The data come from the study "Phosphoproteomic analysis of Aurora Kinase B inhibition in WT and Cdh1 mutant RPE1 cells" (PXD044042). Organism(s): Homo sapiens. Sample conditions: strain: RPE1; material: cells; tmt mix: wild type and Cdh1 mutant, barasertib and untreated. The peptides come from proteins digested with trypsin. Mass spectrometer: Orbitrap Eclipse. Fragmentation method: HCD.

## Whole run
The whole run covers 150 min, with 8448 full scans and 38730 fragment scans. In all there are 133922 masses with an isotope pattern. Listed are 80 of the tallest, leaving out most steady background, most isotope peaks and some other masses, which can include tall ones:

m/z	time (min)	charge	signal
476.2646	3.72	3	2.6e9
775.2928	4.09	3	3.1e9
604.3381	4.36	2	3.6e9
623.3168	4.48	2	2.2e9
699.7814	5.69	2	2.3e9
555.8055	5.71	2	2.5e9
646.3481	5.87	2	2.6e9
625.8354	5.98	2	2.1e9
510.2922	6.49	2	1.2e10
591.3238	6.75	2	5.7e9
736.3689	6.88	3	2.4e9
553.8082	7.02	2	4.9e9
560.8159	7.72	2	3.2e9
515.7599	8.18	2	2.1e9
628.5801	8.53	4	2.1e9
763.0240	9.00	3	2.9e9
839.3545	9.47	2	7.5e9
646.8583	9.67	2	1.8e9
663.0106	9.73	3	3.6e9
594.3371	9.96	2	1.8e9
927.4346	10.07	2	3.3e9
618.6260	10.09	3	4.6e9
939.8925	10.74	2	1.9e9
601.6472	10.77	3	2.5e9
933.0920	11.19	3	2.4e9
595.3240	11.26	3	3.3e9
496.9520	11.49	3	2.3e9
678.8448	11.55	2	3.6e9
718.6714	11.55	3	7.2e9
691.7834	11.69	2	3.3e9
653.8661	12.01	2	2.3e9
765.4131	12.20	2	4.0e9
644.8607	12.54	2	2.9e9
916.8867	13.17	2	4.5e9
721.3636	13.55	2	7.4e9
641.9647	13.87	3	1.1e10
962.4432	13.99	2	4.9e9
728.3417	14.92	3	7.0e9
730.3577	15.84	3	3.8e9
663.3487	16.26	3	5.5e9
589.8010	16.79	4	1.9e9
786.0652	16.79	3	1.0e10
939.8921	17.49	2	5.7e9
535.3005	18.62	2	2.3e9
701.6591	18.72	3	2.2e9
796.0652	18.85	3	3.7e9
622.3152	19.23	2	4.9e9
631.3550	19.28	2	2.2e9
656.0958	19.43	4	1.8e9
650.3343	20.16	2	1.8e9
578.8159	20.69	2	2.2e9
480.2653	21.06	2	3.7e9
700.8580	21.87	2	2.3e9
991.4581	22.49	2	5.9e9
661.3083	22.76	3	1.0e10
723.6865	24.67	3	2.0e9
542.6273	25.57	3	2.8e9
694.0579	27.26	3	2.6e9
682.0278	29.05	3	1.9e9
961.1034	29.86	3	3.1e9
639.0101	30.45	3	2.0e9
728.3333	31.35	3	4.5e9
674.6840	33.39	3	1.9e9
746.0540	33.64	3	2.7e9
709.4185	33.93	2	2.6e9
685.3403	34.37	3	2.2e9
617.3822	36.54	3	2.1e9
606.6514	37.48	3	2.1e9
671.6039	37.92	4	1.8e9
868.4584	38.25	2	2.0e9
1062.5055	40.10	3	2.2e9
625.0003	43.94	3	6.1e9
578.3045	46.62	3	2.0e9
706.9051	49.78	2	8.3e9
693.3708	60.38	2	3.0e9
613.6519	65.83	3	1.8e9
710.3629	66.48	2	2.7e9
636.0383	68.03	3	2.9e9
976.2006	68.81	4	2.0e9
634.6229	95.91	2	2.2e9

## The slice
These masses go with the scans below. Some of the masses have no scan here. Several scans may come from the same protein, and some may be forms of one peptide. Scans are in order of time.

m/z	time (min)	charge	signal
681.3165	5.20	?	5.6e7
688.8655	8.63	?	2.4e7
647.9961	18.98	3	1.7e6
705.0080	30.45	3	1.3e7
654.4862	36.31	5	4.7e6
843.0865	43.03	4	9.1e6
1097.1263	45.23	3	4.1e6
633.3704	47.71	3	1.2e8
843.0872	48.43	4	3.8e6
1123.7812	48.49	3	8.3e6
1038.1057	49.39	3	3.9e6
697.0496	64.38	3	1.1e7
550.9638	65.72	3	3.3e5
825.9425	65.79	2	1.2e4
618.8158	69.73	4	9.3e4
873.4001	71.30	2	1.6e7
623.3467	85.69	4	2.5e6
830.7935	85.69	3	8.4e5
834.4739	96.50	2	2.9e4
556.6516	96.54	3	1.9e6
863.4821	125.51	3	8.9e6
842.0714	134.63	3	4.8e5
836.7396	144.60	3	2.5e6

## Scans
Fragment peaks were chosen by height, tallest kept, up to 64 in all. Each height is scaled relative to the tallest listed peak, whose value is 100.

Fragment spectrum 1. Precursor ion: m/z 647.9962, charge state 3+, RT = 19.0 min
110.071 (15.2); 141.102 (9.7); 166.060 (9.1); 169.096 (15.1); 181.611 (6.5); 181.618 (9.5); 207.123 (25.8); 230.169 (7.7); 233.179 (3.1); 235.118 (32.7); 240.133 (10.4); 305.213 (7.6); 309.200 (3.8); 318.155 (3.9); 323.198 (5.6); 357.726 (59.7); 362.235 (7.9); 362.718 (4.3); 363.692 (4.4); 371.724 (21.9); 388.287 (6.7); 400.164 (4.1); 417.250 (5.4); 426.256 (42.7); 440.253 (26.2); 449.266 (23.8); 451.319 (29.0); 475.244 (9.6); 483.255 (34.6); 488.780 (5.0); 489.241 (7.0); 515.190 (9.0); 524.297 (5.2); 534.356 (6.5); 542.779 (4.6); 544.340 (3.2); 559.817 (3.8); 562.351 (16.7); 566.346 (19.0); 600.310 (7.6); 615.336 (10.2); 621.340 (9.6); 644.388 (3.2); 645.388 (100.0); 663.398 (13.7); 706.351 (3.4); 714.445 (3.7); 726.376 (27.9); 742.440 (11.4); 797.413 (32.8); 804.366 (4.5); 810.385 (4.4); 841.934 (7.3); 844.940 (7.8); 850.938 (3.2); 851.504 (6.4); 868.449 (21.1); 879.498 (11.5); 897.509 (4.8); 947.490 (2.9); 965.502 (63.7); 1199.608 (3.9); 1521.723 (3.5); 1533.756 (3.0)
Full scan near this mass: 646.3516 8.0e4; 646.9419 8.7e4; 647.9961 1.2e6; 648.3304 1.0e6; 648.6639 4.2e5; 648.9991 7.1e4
Sequence: [TMTpro]-GSLT[Phospho]PHPAAC[Carbamidomethyl]DK[TMTpro]
Conf.: almost certain
Alternatives: -
Source protein: Peregrin (BRPF1, P55201)
Fragment ions: 110.071 = immonium H; 141.102 = PA-28 internal; 169.096 = PA internal; 207.123 = PH-28 internal; 235.118 = PH internal; 240.133 = PAA internal; 305.213 = whole tag; 362.235 = b(1); 363.692 = y(3)^2; 400.164 = PAAC[Carbamidomethyl] internal; 440.253 = b(6)-98^2; 449.266 = b(2); 451.319 = y(1); 483.255 = y(6)^2; 488.780 = b(7)-98^2; 489.241 = b(6)^2; 515.190 = PAAC[Carbamidomethyl]D internal; 524.297 = b(8)-98^2; 534.356 = a(3); 542.779 = y(7)-18^2; 544.340 = b(3)-18; 559.817 = b(9)-98^2; 562.351 = b(3); 566.346 = y(2); 600.310 = y(8)^2; 615.336 = parent-98^3; 645.388 = b(4)-98; 726.376 = y(3); 742.440 = b(5)-98; 797.413 = y(4); 868.449 = y(5); 879.498 = b(6)-98; 947.490 = y(6)-18; 965.502 = y(6); 1199.608 = y(8)

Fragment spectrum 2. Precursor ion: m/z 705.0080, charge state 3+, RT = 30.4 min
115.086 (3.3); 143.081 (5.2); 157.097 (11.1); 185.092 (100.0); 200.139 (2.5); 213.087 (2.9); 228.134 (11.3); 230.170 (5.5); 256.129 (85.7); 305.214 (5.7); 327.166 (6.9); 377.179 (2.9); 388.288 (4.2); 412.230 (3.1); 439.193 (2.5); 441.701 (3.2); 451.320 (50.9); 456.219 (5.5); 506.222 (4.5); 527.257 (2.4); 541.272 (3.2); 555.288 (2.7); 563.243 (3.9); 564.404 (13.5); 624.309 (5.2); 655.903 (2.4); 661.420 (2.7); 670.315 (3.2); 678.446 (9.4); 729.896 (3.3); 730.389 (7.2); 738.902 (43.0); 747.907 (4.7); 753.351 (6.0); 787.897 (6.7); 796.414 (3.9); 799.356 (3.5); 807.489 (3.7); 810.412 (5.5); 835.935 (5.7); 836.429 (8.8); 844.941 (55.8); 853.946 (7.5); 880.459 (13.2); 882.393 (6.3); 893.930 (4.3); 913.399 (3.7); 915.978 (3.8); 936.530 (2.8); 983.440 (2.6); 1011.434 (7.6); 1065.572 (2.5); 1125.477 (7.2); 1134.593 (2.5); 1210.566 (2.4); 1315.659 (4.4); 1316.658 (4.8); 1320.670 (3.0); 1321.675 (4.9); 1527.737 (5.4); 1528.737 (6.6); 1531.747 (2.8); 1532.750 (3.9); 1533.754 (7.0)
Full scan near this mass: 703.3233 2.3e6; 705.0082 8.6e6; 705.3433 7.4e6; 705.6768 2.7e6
Sequence: [Acetyl]-AAAAPDSRVS[Phospho]EEENLK[TMTpro]
Conf.: more likely than not
Alternatives: [Acetyl]-AAAAPDS[Phospho]RVSEEENLK[TMTpro] (less likely)
The doubt is over which residue is modified.
Source protein: RRP15-like protein (RRP15, Q9Y3B9)
Fragment ions, assuming the first: 115.086 = AA-28 internal; 143.081 = AA internal; 157.097 = a(2); 185.092 = b(2); 213.087 = PD internal; 228.134 = a(3); 256.129 = b(3); 305.214 = whole tag; 327.166 = b(4); 451.320 = y(1); 456.219 = PDSR internal; 555.288 = PDSRV internal; 564.404 = y(2); 661.420 = y(3)-17; 678.446 = y(3); 738.902 = y(10)-98^2; 787.897 = y(10)^2; 796.414 = y(11)-98^2; 807.489 = y(4); 844.941 = y(12)-98^2; 880.459 = y(13)-98^2; 893.930 = y(12)^2; 915.978 = y(14)-98^2; 936.530 = y(5); 1065.572 = y(6); 1134.593 = y(7)-98

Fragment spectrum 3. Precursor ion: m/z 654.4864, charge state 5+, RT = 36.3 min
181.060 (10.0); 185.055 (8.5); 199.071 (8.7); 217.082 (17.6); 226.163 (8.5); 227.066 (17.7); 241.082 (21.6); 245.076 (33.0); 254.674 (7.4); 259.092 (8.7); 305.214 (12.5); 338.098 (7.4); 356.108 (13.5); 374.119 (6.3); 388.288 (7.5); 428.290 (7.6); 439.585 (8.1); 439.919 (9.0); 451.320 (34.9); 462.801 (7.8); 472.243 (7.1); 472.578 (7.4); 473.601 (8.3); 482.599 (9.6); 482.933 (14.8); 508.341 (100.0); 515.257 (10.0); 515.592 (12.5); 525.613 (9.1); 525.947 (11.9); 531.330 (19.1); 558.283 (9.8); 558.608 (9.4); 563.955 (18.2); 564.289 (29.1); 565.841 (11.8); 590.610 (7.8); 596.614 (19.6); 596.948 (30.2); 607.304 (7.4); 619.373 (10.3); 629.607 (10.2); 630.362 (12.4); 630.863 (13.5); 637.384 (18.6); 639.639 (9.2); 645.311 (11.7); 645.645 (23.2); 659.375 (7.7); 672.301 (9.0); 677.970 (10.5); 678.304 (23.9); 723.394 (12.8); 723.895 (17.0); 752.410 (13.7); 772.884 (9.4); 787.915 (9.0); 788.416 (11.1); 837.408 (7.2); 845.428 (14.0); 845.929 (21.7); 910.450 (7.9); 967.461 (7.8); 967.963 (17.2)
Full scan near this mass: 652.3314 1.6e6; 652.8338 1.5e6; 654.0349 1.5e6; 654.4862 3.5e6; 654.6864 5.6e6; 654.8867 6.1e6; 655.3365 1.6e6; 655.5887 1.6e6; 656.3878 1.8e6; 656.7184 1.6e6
Sequence: [TMTpro]-RLPALS[Phospho]HS[Phospho]EGEEDEDEEEDEGK[TMTpro]
Conf.: highly likely
Alternatives: -
Source protein: Peregrin (BRPF1, P55201)
Fragment ions: 226.163 = y(1)^2; 254.674 = y(2)^2; 305.214 = whole tag; 356.108 = EED-18 internal; 374.119 = EED internal; 428.290 = b(5)^2; 451.320 = y(1); 462.801 = b(6)-98^2; 508.341 = y(2); 531.330 = b(7)-98^2; 619.373 = y(3)-18; 637.384 = y(3); 752.410 = y(4)

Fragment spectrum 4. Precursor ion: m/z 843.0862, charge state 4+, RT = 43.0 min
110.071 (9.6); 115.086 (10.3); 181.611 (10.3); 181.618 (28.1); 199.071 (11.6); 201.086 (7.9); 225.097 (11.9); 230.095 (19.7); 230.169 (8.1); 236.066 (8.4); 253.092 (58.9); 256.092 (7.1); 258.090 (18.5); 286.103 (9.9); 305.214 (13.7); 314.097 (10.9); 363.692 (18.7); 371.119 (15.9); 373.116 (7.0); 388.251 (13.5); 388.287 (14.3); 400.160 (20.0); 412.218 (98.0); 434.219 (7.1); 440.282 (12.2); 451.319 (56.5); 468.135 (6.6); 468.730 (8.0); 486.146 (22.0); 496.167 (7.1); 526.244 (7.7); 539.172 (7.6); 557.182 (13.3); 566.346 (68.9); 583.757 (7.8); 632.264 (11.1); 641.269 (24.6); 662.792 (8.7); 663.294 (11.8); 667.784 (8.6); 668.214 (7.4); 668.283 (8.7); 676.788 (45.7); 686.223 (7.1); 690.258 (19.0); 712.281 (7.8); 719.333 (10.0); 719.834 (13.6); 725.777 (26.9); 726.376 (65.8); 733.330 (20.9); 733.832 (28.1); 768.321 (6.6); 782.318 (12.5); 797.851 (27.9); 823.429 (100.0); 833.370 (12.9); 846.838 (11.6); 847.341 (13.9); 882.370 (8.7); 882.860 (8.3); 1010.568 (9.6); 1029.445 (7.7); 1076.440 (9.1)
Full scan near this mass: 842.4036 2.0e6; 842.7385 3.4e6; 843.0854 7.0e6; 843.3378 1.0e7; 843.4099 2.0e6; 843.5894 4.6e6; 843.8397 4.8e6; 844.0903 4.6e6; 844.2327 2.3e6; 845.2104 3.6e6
Sequence: [TMTpro]-DHFYS[Phospho]DDDAIEADS[Phospho]EGDAEPC[Carbamidomethyl]DK[TMTpro]
Conf.: almost certain
Alternatives: -
Source protein: RRP15-like protein (RRP15, Q9Y3B9)
Fragment ions: 110.071 = immonium H; 201.086 = EA internal; 230.095 = PC[Carbamidomethyl]-28 internal; 258.090 = PC[Carbamidomethyl] internal; 305.214 = whole tag; 363.692 = y(3)^2; 373.116 = PC[Carbamidomethyl]D internal; 412.218 = y(4)^2; 434.219 = b(4)^2; 451.319 = y(1); 468.730 = b(5)-98^2; 526.244 = b(6)-98^2; 566.346 = y(2); 583.757 = b(7)-98^2; 641.269 = b(8)-98^2; 676.788 = b(9)-98^2; 690.258 = b(8)^2; 725.777 = b(9)^2; 726.376 = y(3); 733.330 = b(10)-98^2; 733.832 = b(10)-98^2 iso1; 782.318 = b(10)^2; 797.851 = b(11)-98^2; 823.429 = y(4); 833.370 = b(12)-98^2; 846.838 = b(11)^2; 847.341 = b(11)^2 iso1

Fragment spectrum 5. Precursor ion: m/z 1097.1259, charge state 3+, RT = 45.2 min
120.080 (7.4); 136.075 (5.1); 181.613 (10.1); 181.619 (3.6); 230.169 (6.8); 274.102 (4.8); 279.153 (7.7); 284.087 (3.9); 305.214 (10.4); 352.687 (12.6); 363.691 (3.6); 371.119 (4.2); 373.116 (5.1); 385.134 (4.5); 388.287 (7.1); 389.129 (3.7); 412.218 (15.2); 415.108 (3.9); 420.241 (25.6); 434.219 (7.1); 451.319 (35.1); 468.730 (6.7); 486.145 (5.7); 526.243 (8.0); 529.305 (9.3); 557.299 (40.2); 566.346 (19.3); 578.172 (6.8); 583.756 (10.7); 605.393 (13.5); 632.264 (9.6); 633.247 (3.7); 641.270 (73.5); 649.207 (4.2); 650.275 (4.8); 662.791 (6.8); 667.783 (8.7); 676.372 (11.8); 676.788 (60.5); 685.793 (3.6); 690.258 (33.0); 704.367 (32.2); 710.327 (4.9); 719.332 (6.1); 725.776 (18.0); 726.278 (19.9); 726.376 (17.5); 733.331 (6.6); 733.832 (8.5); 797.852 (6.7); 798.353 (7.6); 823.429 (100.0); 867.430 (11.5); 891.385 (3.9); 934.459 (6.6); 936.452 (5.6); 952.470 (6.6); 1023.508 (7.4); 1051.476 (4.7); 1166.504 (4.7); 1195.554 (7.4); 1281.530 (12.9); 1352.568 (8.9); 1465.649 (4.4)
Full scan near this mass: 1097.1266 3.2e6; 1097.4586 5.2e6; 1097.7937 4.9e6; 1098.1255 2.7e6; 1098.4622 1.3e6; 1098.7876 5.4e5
Compared with scan 4, this peptide measures about 79.96 Da lighter. Shared peaks include scan 4's b(8)^2, b(9)^2, y(1), y(2), y(3), y(3)^2, y(4) and y(4)^2.
Sequence: [TMTpro]-DHFYS[Phospho]DDDAIEADSEGDAEPC[Carbamidomethyl]DK[TMTpro]
Conf.: almost certain
Alternatives: -
Source protein: RRP15-like protein (RRP15, Q9Y3B9)
Fragment ions: 120.080 = immonium F; 136.075 = immonium Y; 274.102 = ADS internal; 279.153 = b(2)^2; 305.214 = whole tag; 352.687 = b(3)^2; 363.691 = y(3)^2; 373.116 = PC[Carbamidomethyl]D internal; 389.129 = DSEG internal; 412.218 = y(4)^2; 420.241 = b(1); 434.219 = b(4)^2; 451.319 = y(1); 468.730 = b(5)-98^2; 526.243 = b(6)-98^2; 529.305 = a(2); 557.299 = b(2); 566.346 = y(2); 583.756 = b(7)-98^2; 641.270 = b(8)-98^2; 676.372 = a(3); 676.788 = b(9)-98^2; 690.258 = b(8)^2; 704.367 = b(3); 725.776 = b(9)^2; 726.278 = b(9)^2 iso1; 726.376 = y(3); 733.331 = b(10)-98^2; 733.832 = b(10)-98^2 iso1; 797.852 = b(11)-98^2; 798.353 = b(11)-98^2 iso1; 823.429 = y(4); 867.430 = b(4); 934.459 = y(5)-18; 936.452 = b(5)-98; 952.470 = y(5); 1023.508 = y(6); 1051.476 = b(6)-98; 1166.504 = b(7)-98; 1195.554 = y(8); 1281.530 = b(8)-98; 1352.568 = b(9)-98; 1465.649 = b(10)-98

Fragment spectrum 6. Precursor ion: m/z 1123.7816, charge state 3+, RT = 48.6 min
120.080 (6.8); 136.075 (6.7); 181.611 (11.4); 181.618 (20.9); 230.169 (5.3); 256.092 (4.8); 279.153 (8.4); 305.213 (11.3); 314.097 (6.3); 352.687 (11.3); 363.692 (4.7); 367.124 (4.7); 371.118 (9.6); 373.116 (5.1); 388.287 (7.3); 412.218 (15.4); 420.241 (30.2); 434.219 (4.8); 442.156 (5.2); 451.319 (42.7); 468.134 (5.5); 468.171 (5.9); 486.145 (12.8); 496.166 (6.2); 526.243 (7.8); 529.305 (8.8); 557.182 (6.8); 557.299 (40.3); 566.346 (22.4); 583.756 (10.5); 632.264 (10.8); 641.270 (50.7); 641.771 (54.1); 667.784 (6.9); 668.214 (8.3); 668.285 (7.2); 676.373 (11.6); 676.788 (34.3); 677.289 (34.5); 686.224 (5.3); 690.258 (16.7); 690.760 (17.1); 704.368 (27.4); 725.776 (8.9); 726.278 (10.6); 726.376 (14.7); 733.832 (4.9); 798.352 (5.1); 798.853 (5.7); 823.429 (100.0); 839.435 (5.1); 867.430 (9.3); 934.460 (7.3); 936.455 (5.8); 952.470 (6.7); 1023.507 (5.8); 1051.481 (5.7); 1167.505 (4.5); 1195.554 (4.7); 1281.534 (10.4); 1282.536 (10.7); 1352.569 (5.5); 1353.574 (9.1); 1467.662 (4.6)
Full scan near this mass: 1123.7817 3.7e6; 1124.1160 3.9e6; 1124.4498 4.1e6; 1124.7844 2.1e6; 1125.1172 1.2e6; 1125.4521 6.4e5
The same neutral mass as scan 4, in a different charge state, but 6 min later. The peaks in common include that scan's b(8)^2, b(9)^2, y(1), y(2), y(3), y(3)^2, y(4) and y(4)^2.
Sequence: [TMTpro]-DHFYS[Phospho]DDDAIEADS[Phospho]EGDAEPC[Carbamidomethyl]DK[TMTpro]
Conf.: almost certain
Alternatives: -
Source protein: RRP15-like protein (RRP15, Q9Y3B9)
Fragment ions: 120.080 = immonium F; 136.075 = immonium Y; 279.153 = b(2)^2; 305.213 = whole tag; 352.687 = b(3)^2; 363.692 = y(3)^2; 373.116 = PC[Carbamidomethyl]D internal; 412.218 = y(4)^2; 420.241 = b(1); 434.219 = b(4)^2; 451.319 = y(1); 526.243 = b(6)-98^2; 529.305 = a(2); 557.299 = b(2); 566.346 = y(2); 583.756 = b(7)-98^2; 641.270 = b(8)-98^2; 641.771 = b(8)-98^2 iso1; 676.373 = a(3); 676.788 = b(9)-98^2; 677.289 = b(9)-98^2 iso1; 690.258 = b(8)^2; 690.760 = b(8)^2 iso1; 704.368 = b(3); 725.776 = b(9)^2; 726.278 = b(9)^2 iso1; 726.376 = y(3); 823.429 = y(4); 839.435 = a(4); 867.430 = b(4); 934.460 = y(5)-18; 936.455 = b(5)-98; 952.470 = y(5); 1023.507 = y(6); 1051.481 = b(6)-98; 1195.554 = y(8); 1281.534 = b(8)-98; 1282.536 = b(8)-98 iso1; 1352.569 = b(9)-98

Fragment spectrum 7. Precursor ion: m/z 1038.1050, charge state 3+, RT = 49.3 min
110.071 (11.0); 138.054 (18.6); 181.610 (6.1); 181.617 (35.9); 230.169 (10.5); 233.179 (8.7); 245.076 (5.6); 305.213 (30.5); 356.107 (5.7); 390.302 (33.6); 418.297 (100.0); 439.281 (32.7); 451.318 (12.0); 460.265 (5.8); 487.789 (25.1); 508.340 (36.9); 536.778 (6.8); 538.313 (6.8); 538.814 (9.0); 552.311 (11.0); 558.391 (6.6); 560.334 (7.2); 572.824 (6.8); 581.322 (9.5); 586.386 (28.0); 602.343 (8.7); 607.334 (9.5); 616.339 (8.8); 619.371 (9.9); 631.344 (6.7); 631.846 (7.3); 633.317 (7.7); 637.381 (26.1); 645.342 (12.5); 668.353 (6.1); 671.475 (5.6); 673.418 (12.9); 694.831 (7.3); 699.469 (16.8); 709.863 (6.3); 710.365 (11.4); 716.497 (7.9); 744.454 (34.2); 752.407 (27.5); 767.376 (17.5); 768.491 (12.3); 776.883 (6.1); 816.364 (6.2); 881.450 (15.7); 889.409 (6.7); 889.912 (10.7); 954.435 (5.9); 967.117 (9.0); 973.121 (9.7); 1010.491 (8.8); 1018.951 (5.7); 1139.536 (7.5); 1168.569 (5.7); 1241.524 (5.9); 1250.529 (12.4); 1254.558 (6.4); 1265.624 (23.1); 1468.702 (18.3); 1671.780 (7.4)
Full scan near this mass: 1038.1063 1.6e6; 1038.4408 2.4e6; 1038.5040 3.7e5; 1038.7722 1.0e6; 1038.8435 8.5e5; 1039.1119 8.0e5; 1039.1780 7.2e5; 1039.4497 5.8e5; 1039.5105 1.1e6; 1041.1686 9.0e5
Relative to scan 3, this peptide measures about 156.10 Da lighter. The peaks in common include that scan's y(1), y(2), y(3) and y(4).
Sequence: [TMTpro]-LPALS[Phospho]HS[Phospho]EGEEDEDEEEDEGK[TMTpro]
Conf.: almost certain
Alternatives: -
Source protein: Peregrin (BRPF1, P55201)
Fragment ions: 110.071 = immonium H; 245.076 = ED internal; 305.213 = whole tag; 390.302 = a(1); 418.297 = b(1); 451.318 = y(1); 508.340 = y(2); 536.778 = b(7)-98^2; 558.391 = a(3); 586.386 = b(3); 619.371 = y(3)-18; 637.381 = y(3); 671.475 = a(4); 699.469 = b(4); 752.407 = y(4); 768.491 = b(5)-98; 816.364 = b(12)-98^2; 881.450 = y(5); 1010.491 = y(6); 1139.536 = y(7); 1254.558 = y(8)

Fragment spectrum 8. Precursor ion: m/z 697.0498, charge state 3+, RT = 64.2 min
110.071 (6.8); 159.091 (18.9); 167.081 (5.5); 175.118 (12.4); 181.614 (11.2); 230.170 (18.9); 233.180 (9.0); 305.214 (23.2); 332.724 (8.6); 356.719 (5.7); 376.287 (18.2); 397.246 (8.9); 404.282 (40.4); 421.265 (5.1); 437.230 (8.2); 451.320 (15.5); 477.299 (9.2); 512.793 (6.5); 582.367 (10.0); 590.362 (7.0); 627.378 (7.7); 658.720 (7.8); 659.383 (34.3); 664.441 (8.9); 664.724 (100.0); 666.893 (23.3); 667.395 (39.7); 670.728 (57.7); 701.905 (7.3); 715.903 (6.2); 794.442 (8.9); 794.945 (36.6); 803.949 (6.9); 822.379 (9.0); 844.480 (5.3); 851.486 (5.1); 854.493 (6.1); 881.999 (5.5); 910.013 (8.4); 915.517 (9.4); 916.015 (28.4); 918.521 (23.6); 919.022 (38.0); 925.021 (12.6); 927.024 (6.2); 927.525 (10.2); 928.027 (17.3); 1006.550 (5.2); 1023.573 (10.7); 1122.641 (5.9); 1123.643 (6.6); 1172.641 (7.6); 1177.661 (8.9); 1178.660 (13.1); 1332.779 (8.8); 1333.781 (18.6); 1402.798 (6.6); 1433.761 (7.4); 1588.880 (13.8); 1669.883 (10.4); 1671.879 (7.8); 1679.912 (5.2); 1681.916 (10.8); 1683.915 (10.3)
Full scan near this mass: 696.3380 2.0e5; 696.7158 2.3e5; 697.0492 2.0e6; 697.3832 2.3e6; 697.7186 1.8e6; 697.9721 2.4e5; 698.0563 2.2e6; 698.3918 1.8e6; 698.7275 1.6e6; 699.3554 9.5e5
Sequence: [TMTpro]-VWS[Phospho]PLVTEEGK[TMTpro]R
Conf.: almost certain
Alternatives: -
Source protein: PDZ and LIM domain protein 1 (PDLIM1, O00151)
Fragment ions: 159.091 = immonium W; 175.118 = y(1); 305.214 = whole tag; 332.724 = y(3)^2; 376.287 = a(1); 397.246 = y(4)^2; 404.282 = b(1); 590.362 = b(2); 659.383 = b(3)-98; 664.441 = y(3); 666.893 = y(9)^2; 794.442 = y(11)-98^2; 1006.550 = y(6)-17; 1023.573 = y(6); 1122.641 = y(7); 1123.643 = y(7) iso1; 1332.779 = y(9)

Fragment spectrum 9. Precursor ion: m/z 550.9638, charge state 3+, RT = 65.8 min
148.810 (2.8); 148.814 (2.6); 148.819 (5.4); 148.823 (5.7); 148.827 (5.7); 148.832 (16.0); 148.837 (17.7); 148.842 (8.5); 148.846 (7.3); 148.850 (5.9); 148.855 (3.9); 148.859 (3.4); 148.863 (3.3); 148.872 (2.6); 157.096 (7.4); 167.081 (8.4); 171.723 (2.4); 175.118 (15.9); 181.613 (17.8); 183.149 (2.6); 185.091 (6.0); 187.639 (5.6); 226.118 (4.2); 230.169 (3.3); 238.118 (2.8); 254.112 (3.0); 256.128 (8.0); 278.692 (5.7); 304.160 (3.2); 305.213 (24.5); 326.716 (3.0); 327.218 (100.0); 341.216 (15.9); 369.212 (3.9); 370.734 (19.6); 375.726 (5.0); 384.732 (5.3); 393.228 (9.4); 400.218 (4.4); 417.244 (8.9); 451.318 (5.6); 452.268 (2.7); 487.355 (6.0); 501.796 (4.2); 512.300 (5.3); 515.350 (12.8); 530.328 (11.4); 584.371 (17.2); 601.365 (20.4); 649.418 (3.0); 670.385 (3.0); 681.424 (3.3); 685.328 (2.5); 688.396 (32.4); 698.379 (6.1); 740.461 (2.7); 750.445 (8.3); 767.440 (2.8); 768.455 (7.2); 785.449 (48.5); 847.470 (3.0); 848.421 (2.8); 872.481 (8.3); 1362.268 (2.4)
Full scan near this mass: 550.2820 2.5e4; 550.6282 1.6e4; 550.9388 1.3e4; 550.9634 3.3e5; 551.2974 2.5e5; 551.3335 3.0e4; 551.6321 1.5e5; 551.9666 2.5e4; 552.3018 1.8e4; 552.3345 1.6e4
Sequence: [TMTpro]-PIS[Phospho]PSPSAILER
Conf.: almost certain
Alternatives: -
Source protein: Sickle tail protein homolog (KIAA1217, Q5T5P2)
Fragment ions: 175.118 = y(1); 238.118 = PSA-18 internal; 256.128 = PSA internal; 304.160 = y(2); 305.213 = whole tag; 369.212 = PSAI internal; 393.228 = y(7)^2; 400.218 = y(3)-17; 417.244 = y(3); 487.355 = a(2); 515.350 = b(2); 530.328 = y(4); 584.371 = b(3)-98; 601.365 = y(5); 670.385 = y(6)-18; 681.424 = b(4)-98; 688.396 = y(6); 767.440 = y(7)-18; 768.455 = b(5)-98; 785.449 = y(7); 848.421 = b(5)-18; 872.481 = y(8)

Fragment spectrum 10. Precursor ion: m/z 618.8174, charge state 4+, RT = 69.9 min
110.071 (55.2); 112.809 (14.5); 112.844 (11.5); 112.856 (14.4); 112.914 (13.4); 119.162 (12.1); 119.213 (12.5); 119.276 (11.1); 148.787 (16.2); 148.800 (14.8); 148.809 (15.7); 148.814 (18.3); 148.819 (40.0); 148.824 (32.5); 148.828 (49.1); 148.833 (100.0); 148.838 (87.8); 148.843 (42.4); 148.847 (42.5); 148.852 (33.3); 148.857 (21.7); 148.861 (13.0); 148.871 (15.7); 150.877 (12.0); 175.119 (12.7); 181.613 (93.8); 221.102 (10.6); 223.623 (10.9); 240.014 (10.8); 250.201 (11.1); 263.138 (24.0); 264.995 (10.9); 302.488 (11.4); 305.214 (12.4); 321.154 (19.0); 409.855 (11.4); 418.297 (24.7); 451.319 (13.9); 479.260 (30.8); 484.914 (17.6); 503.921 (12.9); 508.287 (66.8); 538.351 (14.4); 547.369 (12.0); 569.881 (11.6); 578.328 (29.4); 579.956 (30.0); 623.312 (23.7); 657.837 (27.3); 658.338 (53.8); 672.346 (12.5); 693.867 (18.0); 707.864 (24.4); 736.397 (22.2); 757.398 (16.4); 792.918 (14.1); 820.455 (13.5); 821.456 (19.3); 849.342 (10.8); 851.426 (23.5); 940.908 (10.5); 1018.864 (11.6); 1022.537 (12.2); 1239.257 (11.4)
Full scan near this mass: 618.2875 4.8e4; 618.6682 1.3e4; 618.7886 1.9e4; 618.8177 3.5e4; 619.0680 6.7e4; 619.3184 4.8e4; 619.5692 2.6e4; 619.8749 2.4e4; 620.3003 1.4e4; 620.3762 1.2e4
Sequence: [TMTpro]-LC[Carbamidomethyl]IEHVEEHGLDIDGIYR
Conf.: almost certain
Alternatives: -
Source protein: Rho GTPase-activating protein 12 (ARHGAP12, Q8IWW6)
Fragment ions: 110.071 = immonium H; 175.119 = y(1); 305.214 = whole tag; 321.154 = y(2)-17; 418.297 = b(1); 479.260 = b(5)^2; 508.287 = y(4); 578.328 = b(2); 623.312 = y(5); 657.837 = b(8)^2; 736.397 = y(6); 820.455 = b(4); 851.426 = y(7)

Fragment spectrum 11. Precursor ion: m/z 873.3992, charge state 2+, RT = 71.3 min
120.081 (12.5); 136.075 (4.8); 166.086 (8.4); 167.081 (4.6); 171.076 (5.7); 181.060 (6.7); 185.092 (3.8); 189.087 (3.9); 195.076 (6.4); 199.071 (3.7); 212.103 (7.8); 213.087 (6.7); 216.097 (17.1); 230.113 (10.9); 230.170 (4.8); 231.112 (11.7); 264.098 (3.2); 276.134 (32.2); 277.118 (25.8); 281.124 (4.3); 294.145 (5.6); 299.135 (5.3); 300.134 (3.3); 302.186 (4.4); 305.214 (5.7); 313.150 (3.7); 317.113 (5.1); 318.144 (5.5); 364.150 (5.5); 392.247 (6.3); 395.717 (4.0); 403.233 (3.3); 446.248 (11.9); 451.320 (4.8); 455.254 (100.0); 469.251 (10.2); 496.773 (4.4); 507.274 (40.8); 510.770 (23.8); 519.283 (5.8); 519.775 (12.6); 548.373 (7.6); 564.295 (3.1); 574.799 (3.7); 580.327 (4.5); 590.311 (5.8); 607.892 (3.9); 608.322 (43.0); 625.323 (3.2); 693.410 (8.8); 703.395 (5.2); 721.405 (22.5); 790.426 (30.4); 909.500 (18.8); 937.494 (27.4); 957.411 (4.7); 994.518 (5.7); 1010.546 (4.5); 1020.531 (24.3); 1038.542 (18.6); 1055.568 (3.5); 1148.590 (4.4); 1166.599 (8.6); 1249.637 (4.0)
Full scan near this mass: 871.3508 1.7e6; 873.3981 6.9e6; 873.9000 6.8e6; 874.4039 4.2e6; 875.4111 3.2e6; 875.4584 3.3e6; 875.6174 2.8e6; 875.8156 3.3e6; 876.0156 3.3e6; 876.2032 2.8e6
Sequence: [TMTpro]-SDTIS[Phospho]FTQTSQF
Conf.: almost certain
Alternatives: -
Source protein: Excitatory amino acid transporter 3 (SLC1A1, P43005)
Fragment ions: 120.081 = immonium F; 166.086 = y(1); 276.134 = y(2)-18; 277.118 = y(2)-17; 294.145 = y(2); 305.214 = whole tag; 364.150 = y(3)-17; 392.247 = b(1); 507.274 = b(2); 580.327 = a(3); 590.311 = b(3)-18; 608.322 = b(3); 693.410 = a(4); 703.395 = b(4)-18; 721.405 = b(4); 790.426 = b(5)-98; 937.494 = b(6)-98; 1038.542 = b(7)-98; 1166.599 = b(8)-98

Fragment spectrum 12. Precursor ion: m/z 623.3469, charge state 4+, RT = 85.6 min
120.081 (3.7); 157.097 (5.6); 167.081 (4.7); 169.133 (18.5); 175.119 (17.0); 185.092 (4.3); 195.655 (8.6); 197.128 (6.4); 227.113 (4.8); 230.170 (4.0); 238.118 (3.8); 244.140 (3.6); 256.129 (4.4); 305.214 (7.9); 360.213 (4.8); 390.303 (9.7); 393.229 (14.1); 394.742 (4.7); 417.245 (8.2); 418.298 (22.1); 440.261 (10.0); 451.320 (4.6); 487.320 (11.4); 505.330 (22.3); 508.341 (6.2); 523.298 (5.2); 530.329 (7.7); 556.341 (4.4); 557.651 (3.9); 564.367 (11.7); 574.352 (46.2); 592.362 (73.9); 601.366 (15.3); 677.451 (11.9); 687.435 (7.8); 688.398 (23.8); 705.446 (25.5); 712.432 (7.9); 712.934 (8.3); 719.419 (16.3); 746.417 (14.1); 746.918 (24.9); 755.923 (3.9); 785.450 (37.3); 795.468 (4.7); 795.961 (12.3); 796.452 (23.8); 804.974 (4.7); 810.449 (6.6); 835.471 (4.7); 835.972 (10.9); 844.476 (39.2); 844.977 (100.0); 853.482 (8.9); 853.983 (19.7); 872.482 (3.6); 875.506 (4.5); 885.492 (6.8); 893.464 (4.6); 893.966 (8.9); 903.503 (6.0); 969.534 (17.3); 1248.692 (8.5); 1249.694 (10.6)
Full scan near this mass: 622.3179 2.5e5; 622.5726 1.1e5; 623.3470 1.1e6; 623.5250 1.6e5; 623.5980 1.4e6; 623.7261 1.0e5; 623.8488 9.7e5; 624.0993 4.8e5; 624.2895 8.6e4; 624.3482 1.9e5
Against scan 9, the neutral mass is about 839.49 Da heavier. Shared peaks include that scan's y(1), y(3), y(4), y(5), y(6), y(7), y(7)^2 and y(8).
Sequence: [TMTpro]-ISSLPVSRPIS[Phospho]PSPSAILER
Conf.: highly likely
Alternatives: [TMTpro]-ISSLPVS[Phospho]RPISPSPSAILER (less likely)
The doubt is over which residue is modified.
Source protein: Sickle tail protein homolog (KIAA1217, Q5T5P2)
Fragment ions, assuming the first: 157.097 = PS-28 internal; 167.081 = PS-18 internal; 169.133 = PV-28 internal; 175.119 = y(1); 185.092 = PS internal; 197.128 = PV internal; 238.118 = PSA-18 internal; 244.140 = SR internal; 256.129 = PSA internal; 305.214 = whole tag; 390.303 = a(1); 393.229 = y(7)^2; 417.245 = y(3); 418.298 = b(1); 440.261 = PVSR internal; 487.320 = b(2)-18; 505.330 = b(2); 530.329 = y(4); 564.367 = a(3); 574.352 = b(3)-18; 592.362 = b(3); 601.366 = y(5); 677.451 = a(4); 687.435 = b(4)-18; 688.398 = y(6); 705.446 = b(4); 712.432 = b(11)-98^2; 712.934 = b(11)-98^2 iso1; 746.417 = y(14)-98^2; 746.918 = y(14)-98^2 iso1; 785.450 = y(7); 844.476 = y(16)-98^2; 872.482 = y(8); 893.464 = y(16)^2; 893.966 = y(16)^2 iso1; 969.534 = y(9); 1248.692 = y(12)-98; 1249.694 = y(12)-98 iso1

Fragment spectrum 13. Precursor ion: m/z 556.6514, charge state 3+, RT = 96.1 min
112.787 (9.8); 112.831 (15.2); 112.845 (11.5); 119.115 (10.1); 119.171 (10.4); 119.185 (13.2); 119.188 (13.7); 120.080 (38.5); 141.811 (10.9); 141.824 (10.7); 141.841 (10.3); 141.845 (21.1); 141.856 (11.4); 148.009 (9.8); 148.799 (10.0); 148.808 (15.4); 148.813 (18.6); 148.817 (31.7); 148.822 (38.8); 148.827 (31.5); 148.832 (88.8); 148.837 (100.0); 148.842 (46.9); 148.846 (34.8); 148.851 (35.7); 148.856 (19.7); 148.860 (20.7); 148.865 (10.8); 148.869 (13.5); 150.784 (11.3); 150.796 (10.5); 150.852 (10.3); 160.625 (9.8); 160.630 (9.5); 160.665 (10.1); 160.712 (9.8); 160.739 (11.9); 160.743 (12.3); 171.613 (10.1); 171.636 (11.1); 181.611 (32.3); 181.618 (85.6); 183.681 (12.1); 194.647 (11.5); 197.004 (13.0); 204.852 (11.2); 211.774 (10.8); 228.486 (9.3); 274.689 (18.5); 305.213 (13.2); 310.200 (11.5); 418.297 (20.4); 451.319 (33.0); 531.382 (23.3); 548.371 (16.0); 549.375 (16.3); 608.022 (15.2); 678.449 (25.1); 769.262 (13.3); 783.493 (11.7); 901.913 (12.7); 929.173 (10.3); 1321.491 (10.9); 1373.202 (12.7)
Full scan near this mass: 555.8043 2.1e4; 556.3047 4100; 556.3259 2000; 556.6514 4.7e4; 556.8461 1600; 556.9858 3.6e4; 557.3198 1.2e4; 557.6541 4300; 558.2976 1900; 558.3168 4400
Sequence: [TMTpro]-ILFFNT[Phospho]PK[TMTpro]
Conf.: highly likely
Alternatives: -
Source protein: 26S proteasome non-ATPase regulatory subunit 8 (PSMD8, P48556)
Fragment ions: 120.080 = immonium F; 274.689 = y(2)^2; 305.213 = whole tag; 418.297 = b(1); 451.319 = y(1); 531.382 = b(2); 548.371 = y(2); 678.449 = b(3)

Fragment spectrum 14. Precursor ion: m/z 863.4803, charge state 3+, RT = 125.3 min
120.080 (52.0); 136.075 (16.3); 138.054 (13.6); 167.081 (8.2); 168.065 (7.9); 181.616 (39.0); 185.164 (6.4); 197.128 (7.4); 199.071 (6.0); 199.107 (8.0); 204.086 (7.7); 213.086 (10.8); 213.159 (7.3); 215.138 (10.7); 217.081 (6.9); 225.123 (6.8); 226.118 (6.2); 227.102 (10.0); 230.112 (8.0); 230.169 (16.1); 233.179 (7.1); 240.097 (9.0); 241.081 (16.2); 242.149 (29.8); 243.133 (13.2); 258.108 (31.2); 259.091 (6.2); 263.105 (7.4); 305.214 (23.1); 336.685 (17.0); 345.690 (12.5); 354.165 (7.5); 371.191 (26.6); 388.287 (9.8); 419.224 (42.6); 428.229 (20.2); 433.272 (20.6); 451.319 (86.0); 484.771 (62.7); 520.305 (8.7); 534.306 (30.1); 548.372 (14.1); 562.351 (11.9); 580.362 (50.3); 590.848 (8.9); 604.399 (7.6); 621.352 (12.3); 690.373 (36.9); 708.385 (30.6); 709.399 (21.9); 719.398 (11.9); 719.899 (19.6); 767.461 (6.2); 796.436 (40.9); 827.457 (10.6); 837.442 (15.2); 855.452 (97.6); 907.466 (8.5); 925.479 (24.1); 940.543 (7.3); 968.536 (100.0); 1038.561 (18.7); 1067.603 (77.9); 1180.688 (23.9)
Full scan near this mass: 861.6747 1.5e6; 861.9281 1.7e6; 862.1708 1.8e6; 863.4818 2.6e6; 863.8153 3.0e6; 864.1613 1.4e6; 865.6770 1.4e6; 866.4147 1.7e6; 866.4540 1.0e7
Sequence: [TMTpro]-QSTSFLVLQEILESEEK[TMTpro]
Conf.: almost certain
Alternatives: -
Source protein: PDZ and LIM domain protein 1 (PDLIM1, O00151)
Fragment ions: 120.080 = immonium F; 185.164 = LV-28 internal; 199.071 = ES-18 internal; 213.159 = LV internal; 215.138 = EI-28 internal; 217.081 = ES internal; 225.123 = EI-18 internal; 230.112 = QE-28 internal; 240.097 = QE-18 internal; 241.081 = EE-18 internal; 242.149 = LQ internal; 243.133 = EI internal; 258.108 = QE internal; 259.091 = EE internal; 305.214 = whole tag; 371.191 = LQE internal; 433.272 = b(1); 451.319 = y(1); 520.305 = b(2); 562.351 = y(2)-18; 580.362 = y(2); 621.352 = b(3); 690.373 = b(4)-18; 708.385 = b(4); 709.399 = y(3); 796.436 = y(4); 827.457 = a(5); 837.442 = b(5)-18; 855.452 = b(5); 907.466 = y(5)-18; 925.479 = y(5); 940.543 = a(6); 968.536 = b(6); 1038.561 = y(6); 1067.603 = b(7); 1180.688 = b(8)

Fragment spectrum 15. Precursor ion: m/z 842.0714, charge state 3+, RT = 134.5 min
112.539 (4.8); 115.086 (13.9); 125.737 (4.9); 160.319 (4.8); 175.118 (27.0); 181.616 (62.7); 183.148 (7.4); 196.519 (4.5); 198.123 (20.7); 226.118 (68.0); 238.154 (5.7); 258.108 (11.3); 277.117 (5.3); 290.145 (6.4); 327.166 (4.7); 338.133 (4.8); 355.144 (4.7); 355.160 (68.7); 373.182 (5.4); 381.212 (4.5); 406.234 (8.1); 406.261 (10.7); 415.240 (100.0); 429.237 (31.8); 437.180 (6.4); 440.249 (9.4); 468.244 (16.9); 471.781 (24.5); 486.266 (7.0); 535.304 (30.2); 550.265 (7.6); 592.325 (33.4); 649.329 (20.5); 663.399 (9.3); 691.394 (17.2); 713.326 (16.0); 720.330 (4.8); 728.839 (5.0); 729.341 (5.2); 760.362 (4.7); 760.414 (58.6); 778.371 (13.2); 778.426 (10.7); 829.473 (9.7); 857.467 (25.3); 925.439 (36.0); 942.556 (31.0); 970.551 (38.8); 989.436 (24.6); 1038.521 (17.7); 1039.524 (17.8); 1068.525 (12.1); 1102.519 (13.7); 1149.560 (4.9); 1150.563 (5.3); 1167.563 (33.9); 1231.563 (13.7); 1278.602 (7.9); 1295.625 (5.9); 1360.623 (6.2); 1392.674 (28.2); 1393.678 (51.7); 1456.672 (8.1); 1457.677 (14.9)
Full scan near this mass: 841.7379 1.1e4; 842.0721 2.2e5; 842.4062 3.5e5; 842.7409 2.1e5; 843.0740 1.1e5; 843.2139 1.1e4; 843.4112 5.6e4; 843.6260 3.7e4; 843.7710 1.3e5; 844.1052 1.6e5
Sequence: [TMTpro]-TEGVS[Phospho]PIPQEIFEYLM[Oxidation]DR
Conf.: almost certain
Alternatives: -
Source protein: Peregrin (BRPF1, P55201)
Fragment ions: 175.118 = y(1); 290.145 = y(2); 355.160 = PQE internal; 373.182 = y(3)-64; 406.261 = b(1); 437.180 = y(3); 468.244 = IPQE internal; 486.266 = y(4)-64; 535.304 = b(2); 550.265 = y(4); 592.325 = b(3); 649.329 = y(5)-64; 663.399 = a(4); 691.394 = b(4); 713.326 = y(5); 720.330 = y(11)-17^2; 728.839 = y(11)^2; 729.341 = y(11)^2 iso1; 760.414 = b(5)-98; 778.371 = y(6)-64; 857.467 = b(6)-98; 925.439 = y(7)-64; 970.551 = b(7)-98; 989.436 = y(7); 1038.521 = y(8)-64; 1039.524 = y(8)-64 iso1; 1068.525 = b(7); 1102.519 = y(8); 1167.563 = y(9)-64; 1231.563 = y(9); 1295.625 = y(10)-64; 1392.674 = y(11)-64; 1456.672 = y(11)

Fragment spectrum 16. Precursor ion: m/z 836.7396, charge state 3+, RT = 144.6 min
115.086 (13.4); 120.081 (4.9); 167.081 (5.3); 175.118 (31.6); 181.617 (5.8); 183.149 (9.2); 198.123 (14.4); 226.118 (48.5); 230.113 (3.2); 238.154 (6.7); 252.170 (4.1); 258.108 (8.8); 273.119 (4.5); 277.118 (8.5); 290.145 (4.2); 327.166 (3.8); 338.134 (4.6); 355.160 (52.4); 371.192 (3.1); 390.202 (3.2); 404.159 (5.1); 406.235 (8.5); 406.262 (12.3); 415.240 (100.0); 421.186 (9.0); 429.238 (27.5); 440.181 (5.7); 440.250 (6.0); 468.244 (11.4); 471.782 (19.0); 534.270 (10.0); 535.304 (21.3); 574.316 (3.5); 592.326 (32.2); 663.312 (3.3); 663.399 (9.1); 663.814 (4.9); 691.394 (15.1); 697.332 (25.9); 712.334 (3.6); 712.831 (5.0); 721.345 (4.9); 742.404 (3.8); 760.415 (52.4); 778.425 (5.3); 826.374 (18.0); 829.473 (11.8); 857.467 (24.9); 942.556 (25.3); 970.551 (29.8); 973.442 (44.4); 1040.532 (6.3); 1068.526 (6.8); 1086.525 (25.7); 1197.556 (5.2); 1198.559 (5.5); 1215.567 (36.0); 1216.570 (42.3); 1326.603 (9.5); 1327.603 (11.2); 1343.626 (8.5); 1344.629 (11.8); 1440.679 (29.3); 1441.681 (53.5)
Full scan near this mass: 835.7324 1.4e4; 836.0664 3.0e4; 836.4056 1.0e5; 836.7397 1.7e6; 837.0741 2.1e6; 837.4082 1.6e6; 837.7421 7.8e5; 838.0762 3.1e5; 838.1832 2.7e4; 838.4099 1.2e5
Against scan 15, this peptide measures about 16.00 Da lighter. The peaks in common include scan 15's b(1), b(2), b(3), b(4), b(7), y(1) and y(2). Shifted by that mass: that scan's y(3) to 421.186, y(4) to 534.270, y(5) to 697.332, y(7) to 973.442, y(8) to 1086.525.
Sequence: [TMTpro]-TEGVS[Phospho]PIPQEIFEYLMDR
Conf.: almost certain
Alternatives: -
Source protein: Peregrin (BRPF1, P55201)
Fragment ions: 120.081 = immonium F; 175.118 = y(1); 198.123 = PQ-28 internal; 226.118 = PQ internal; 230.113 = QE-28 internal; 258.108 = QE internal; 273.119 = y(2)-17; 277.118 = FE internal; 290.145 = y(2); 355.160 = PQE internal; 371.192 = QEI internal; 390.202 = EIF internal; 404.159 = y(3)-17; 406.262 = b(1); 421.186 = y(3); 440.181 = FEY internal; 468.244 = IPQE internal; 534.270 = y(4); 535.304 = b(2); 574.316 = b(3)-18; 592.326 = b(3); 663.312 = y(10)-18^2; 663.399 = a(4); 663.814 = y(10)-18^2 iso1; 691.394 = b(4); 697.332 = y(5); 712.334 = y(11)-17^2; 712.831 = y(11)-17^2 iso1; 760.415 = b(5)-98; 826.374 = y(6); 857.467 = b(6)-98; 970.551 = b(7)-98; 973.442 = y(7); 1040.532 = a(7); 1068.526 = b(7); 1086.525 = y(8); 1197.556 = y(9)-18; 1198.559 = y(9)-18 iso1; 1215.567 = y(9); 1216.570 = y(9) iso1; 1326.603 = y(10)-17; 1327.603 = y(10)-17 iso1; 1343.626 = y(10); 1344.629 = y(10) iso1; 1440.679 = y(11)

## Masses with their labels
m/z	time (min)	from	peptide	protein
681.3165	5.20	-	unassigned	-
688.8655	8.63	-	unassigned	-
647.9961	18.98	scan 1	[TMTpro]-GSLT[Phospho]PHPAAC[Carbamidomethyl]DK[TMTpro]	BRPF1
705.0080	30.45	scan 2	[Acetyl]-AAAAPDSRVS[Phospho]EEENLK[TMTpro] (site uncertain)	RRP15
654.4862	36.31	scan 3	[TMTpro]-RLPALS[Phospho]HS[Phospho]EGEEDEDEEEDEGK[TMTpro]	BRPF1
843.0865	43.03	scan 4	[TMTpro]-DHFYS[Phospho]DDDAIEADS[Phospho]EGDAEPC[Carbamidomethyl]DK[TMTpro]	RRP15
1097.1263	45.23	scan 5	[TMTpro]-DHFYS[Phospho]DDDAIEADSEGDAEPC[Carbamidomethyl]DK[TMTpro]	RRP15
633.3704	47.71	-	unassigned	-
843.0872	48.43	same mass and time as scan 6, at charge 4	[TMTpro]-DHFYS[Phospho]DDDAIEADS[Phospho]EGDAEPC[Carbamidomethyl]DK[TMTpro]	RRP15
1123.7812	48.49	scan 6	[TMTpro]-DHFYS[Phospho]DDDAIEADS[Phospho]EGDAEPC[Carbamidomethyl]DK[TMTpro]	RRP15
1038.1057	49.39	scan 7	[TMTpro]-LPALS[Phospho]HS[Phospho]EGEEDEDEEEDEGK[TMTpro]	BRPF1
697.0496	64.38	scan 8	[TMTpro]-VWS[Phospho]PLVTEEGK[TMTpro]R	PDLIM1
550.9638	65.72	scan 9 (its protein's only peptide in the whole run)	[TMTpro]-PIS[Phospho]PSPSAILER	KIAA1217 (rests on one peptide)
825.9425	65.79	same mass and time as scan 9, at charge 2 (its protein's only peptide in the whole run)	[TMTpro]-PIS[Phospho]PSPSAILER	KIAA1217 (rests on one peptide)
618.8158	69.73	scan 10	[TMTpro]-LC[Carbamidomethyl]IEHVEEHGLDIDGIYR	ARHGAP12
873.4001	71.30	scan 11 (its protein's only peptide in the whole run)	[TMTpro]-SDTIS[Phospho]FTQTSQF	SLC1A1 (rests on one peptide)
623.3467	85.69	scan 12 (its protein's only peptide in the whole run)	[TMTpro]-ISSLPVSRPIS[Phospho]PSPSAILER (site uncertain)	KIAA1217 (rests on one peptide)
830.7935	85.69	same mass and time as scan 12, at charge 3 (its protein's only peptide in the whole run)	[TMTpro]-ISSLPVSRPIS[Phospho]PSPSAILER (site uncertain)	KIAA1217 (rests on one peptide)
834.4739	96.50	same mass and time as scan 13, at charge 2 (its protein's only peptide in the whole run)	[TMTpro]-ILFFNT[Phospho]PK[TMTpro]	PSMD8 (rests on one peptide)
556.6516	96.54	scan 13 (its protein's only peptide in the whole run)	[TMTpro]-ILFFNT[Phospho]PK[TMTpro]	PSMD8 (rests on one peptide)
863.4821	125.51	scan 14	[TMTpro]-QSTSFLVLQEILESEEK[TMTpro]	PDLIM1
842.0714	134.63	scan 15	[TMTpro]-TEGVS[Phospho]PIPQEIFEYLM[Oxidation]DR	BRPF1
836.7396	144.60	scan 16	[TMTpro]-TEGVS[Phospho]PIPQEIFEYLMDR	BRPF1

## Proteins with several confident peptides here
- Scans 1, 3, 7, 15 and 16: 4 peptides of Peregrin (BRPF1, P55201). These scans cover residues 234-251, 455-476 and 843-854 of its 1214 residues.
- Scans 2, 4, 5 and 6: 2 peptides of RRP15-like protein (RRP15, Q9Y3B9). These scans cover residues 2-17 and 54-76 of its 282 residues.
- Scans 8 and 14: 2 peptides of PDZ and LIM domain protein 1 (PDLIM1, O00151). These scans cover residues 88-99 and 212-228 of its 329 residues.
- Scans 9 and 12: 2 peptides of Sickle tail protein homolog (KIAA1217, Q5T5P2). These scans cover residues 351-370 of its 1943 residues.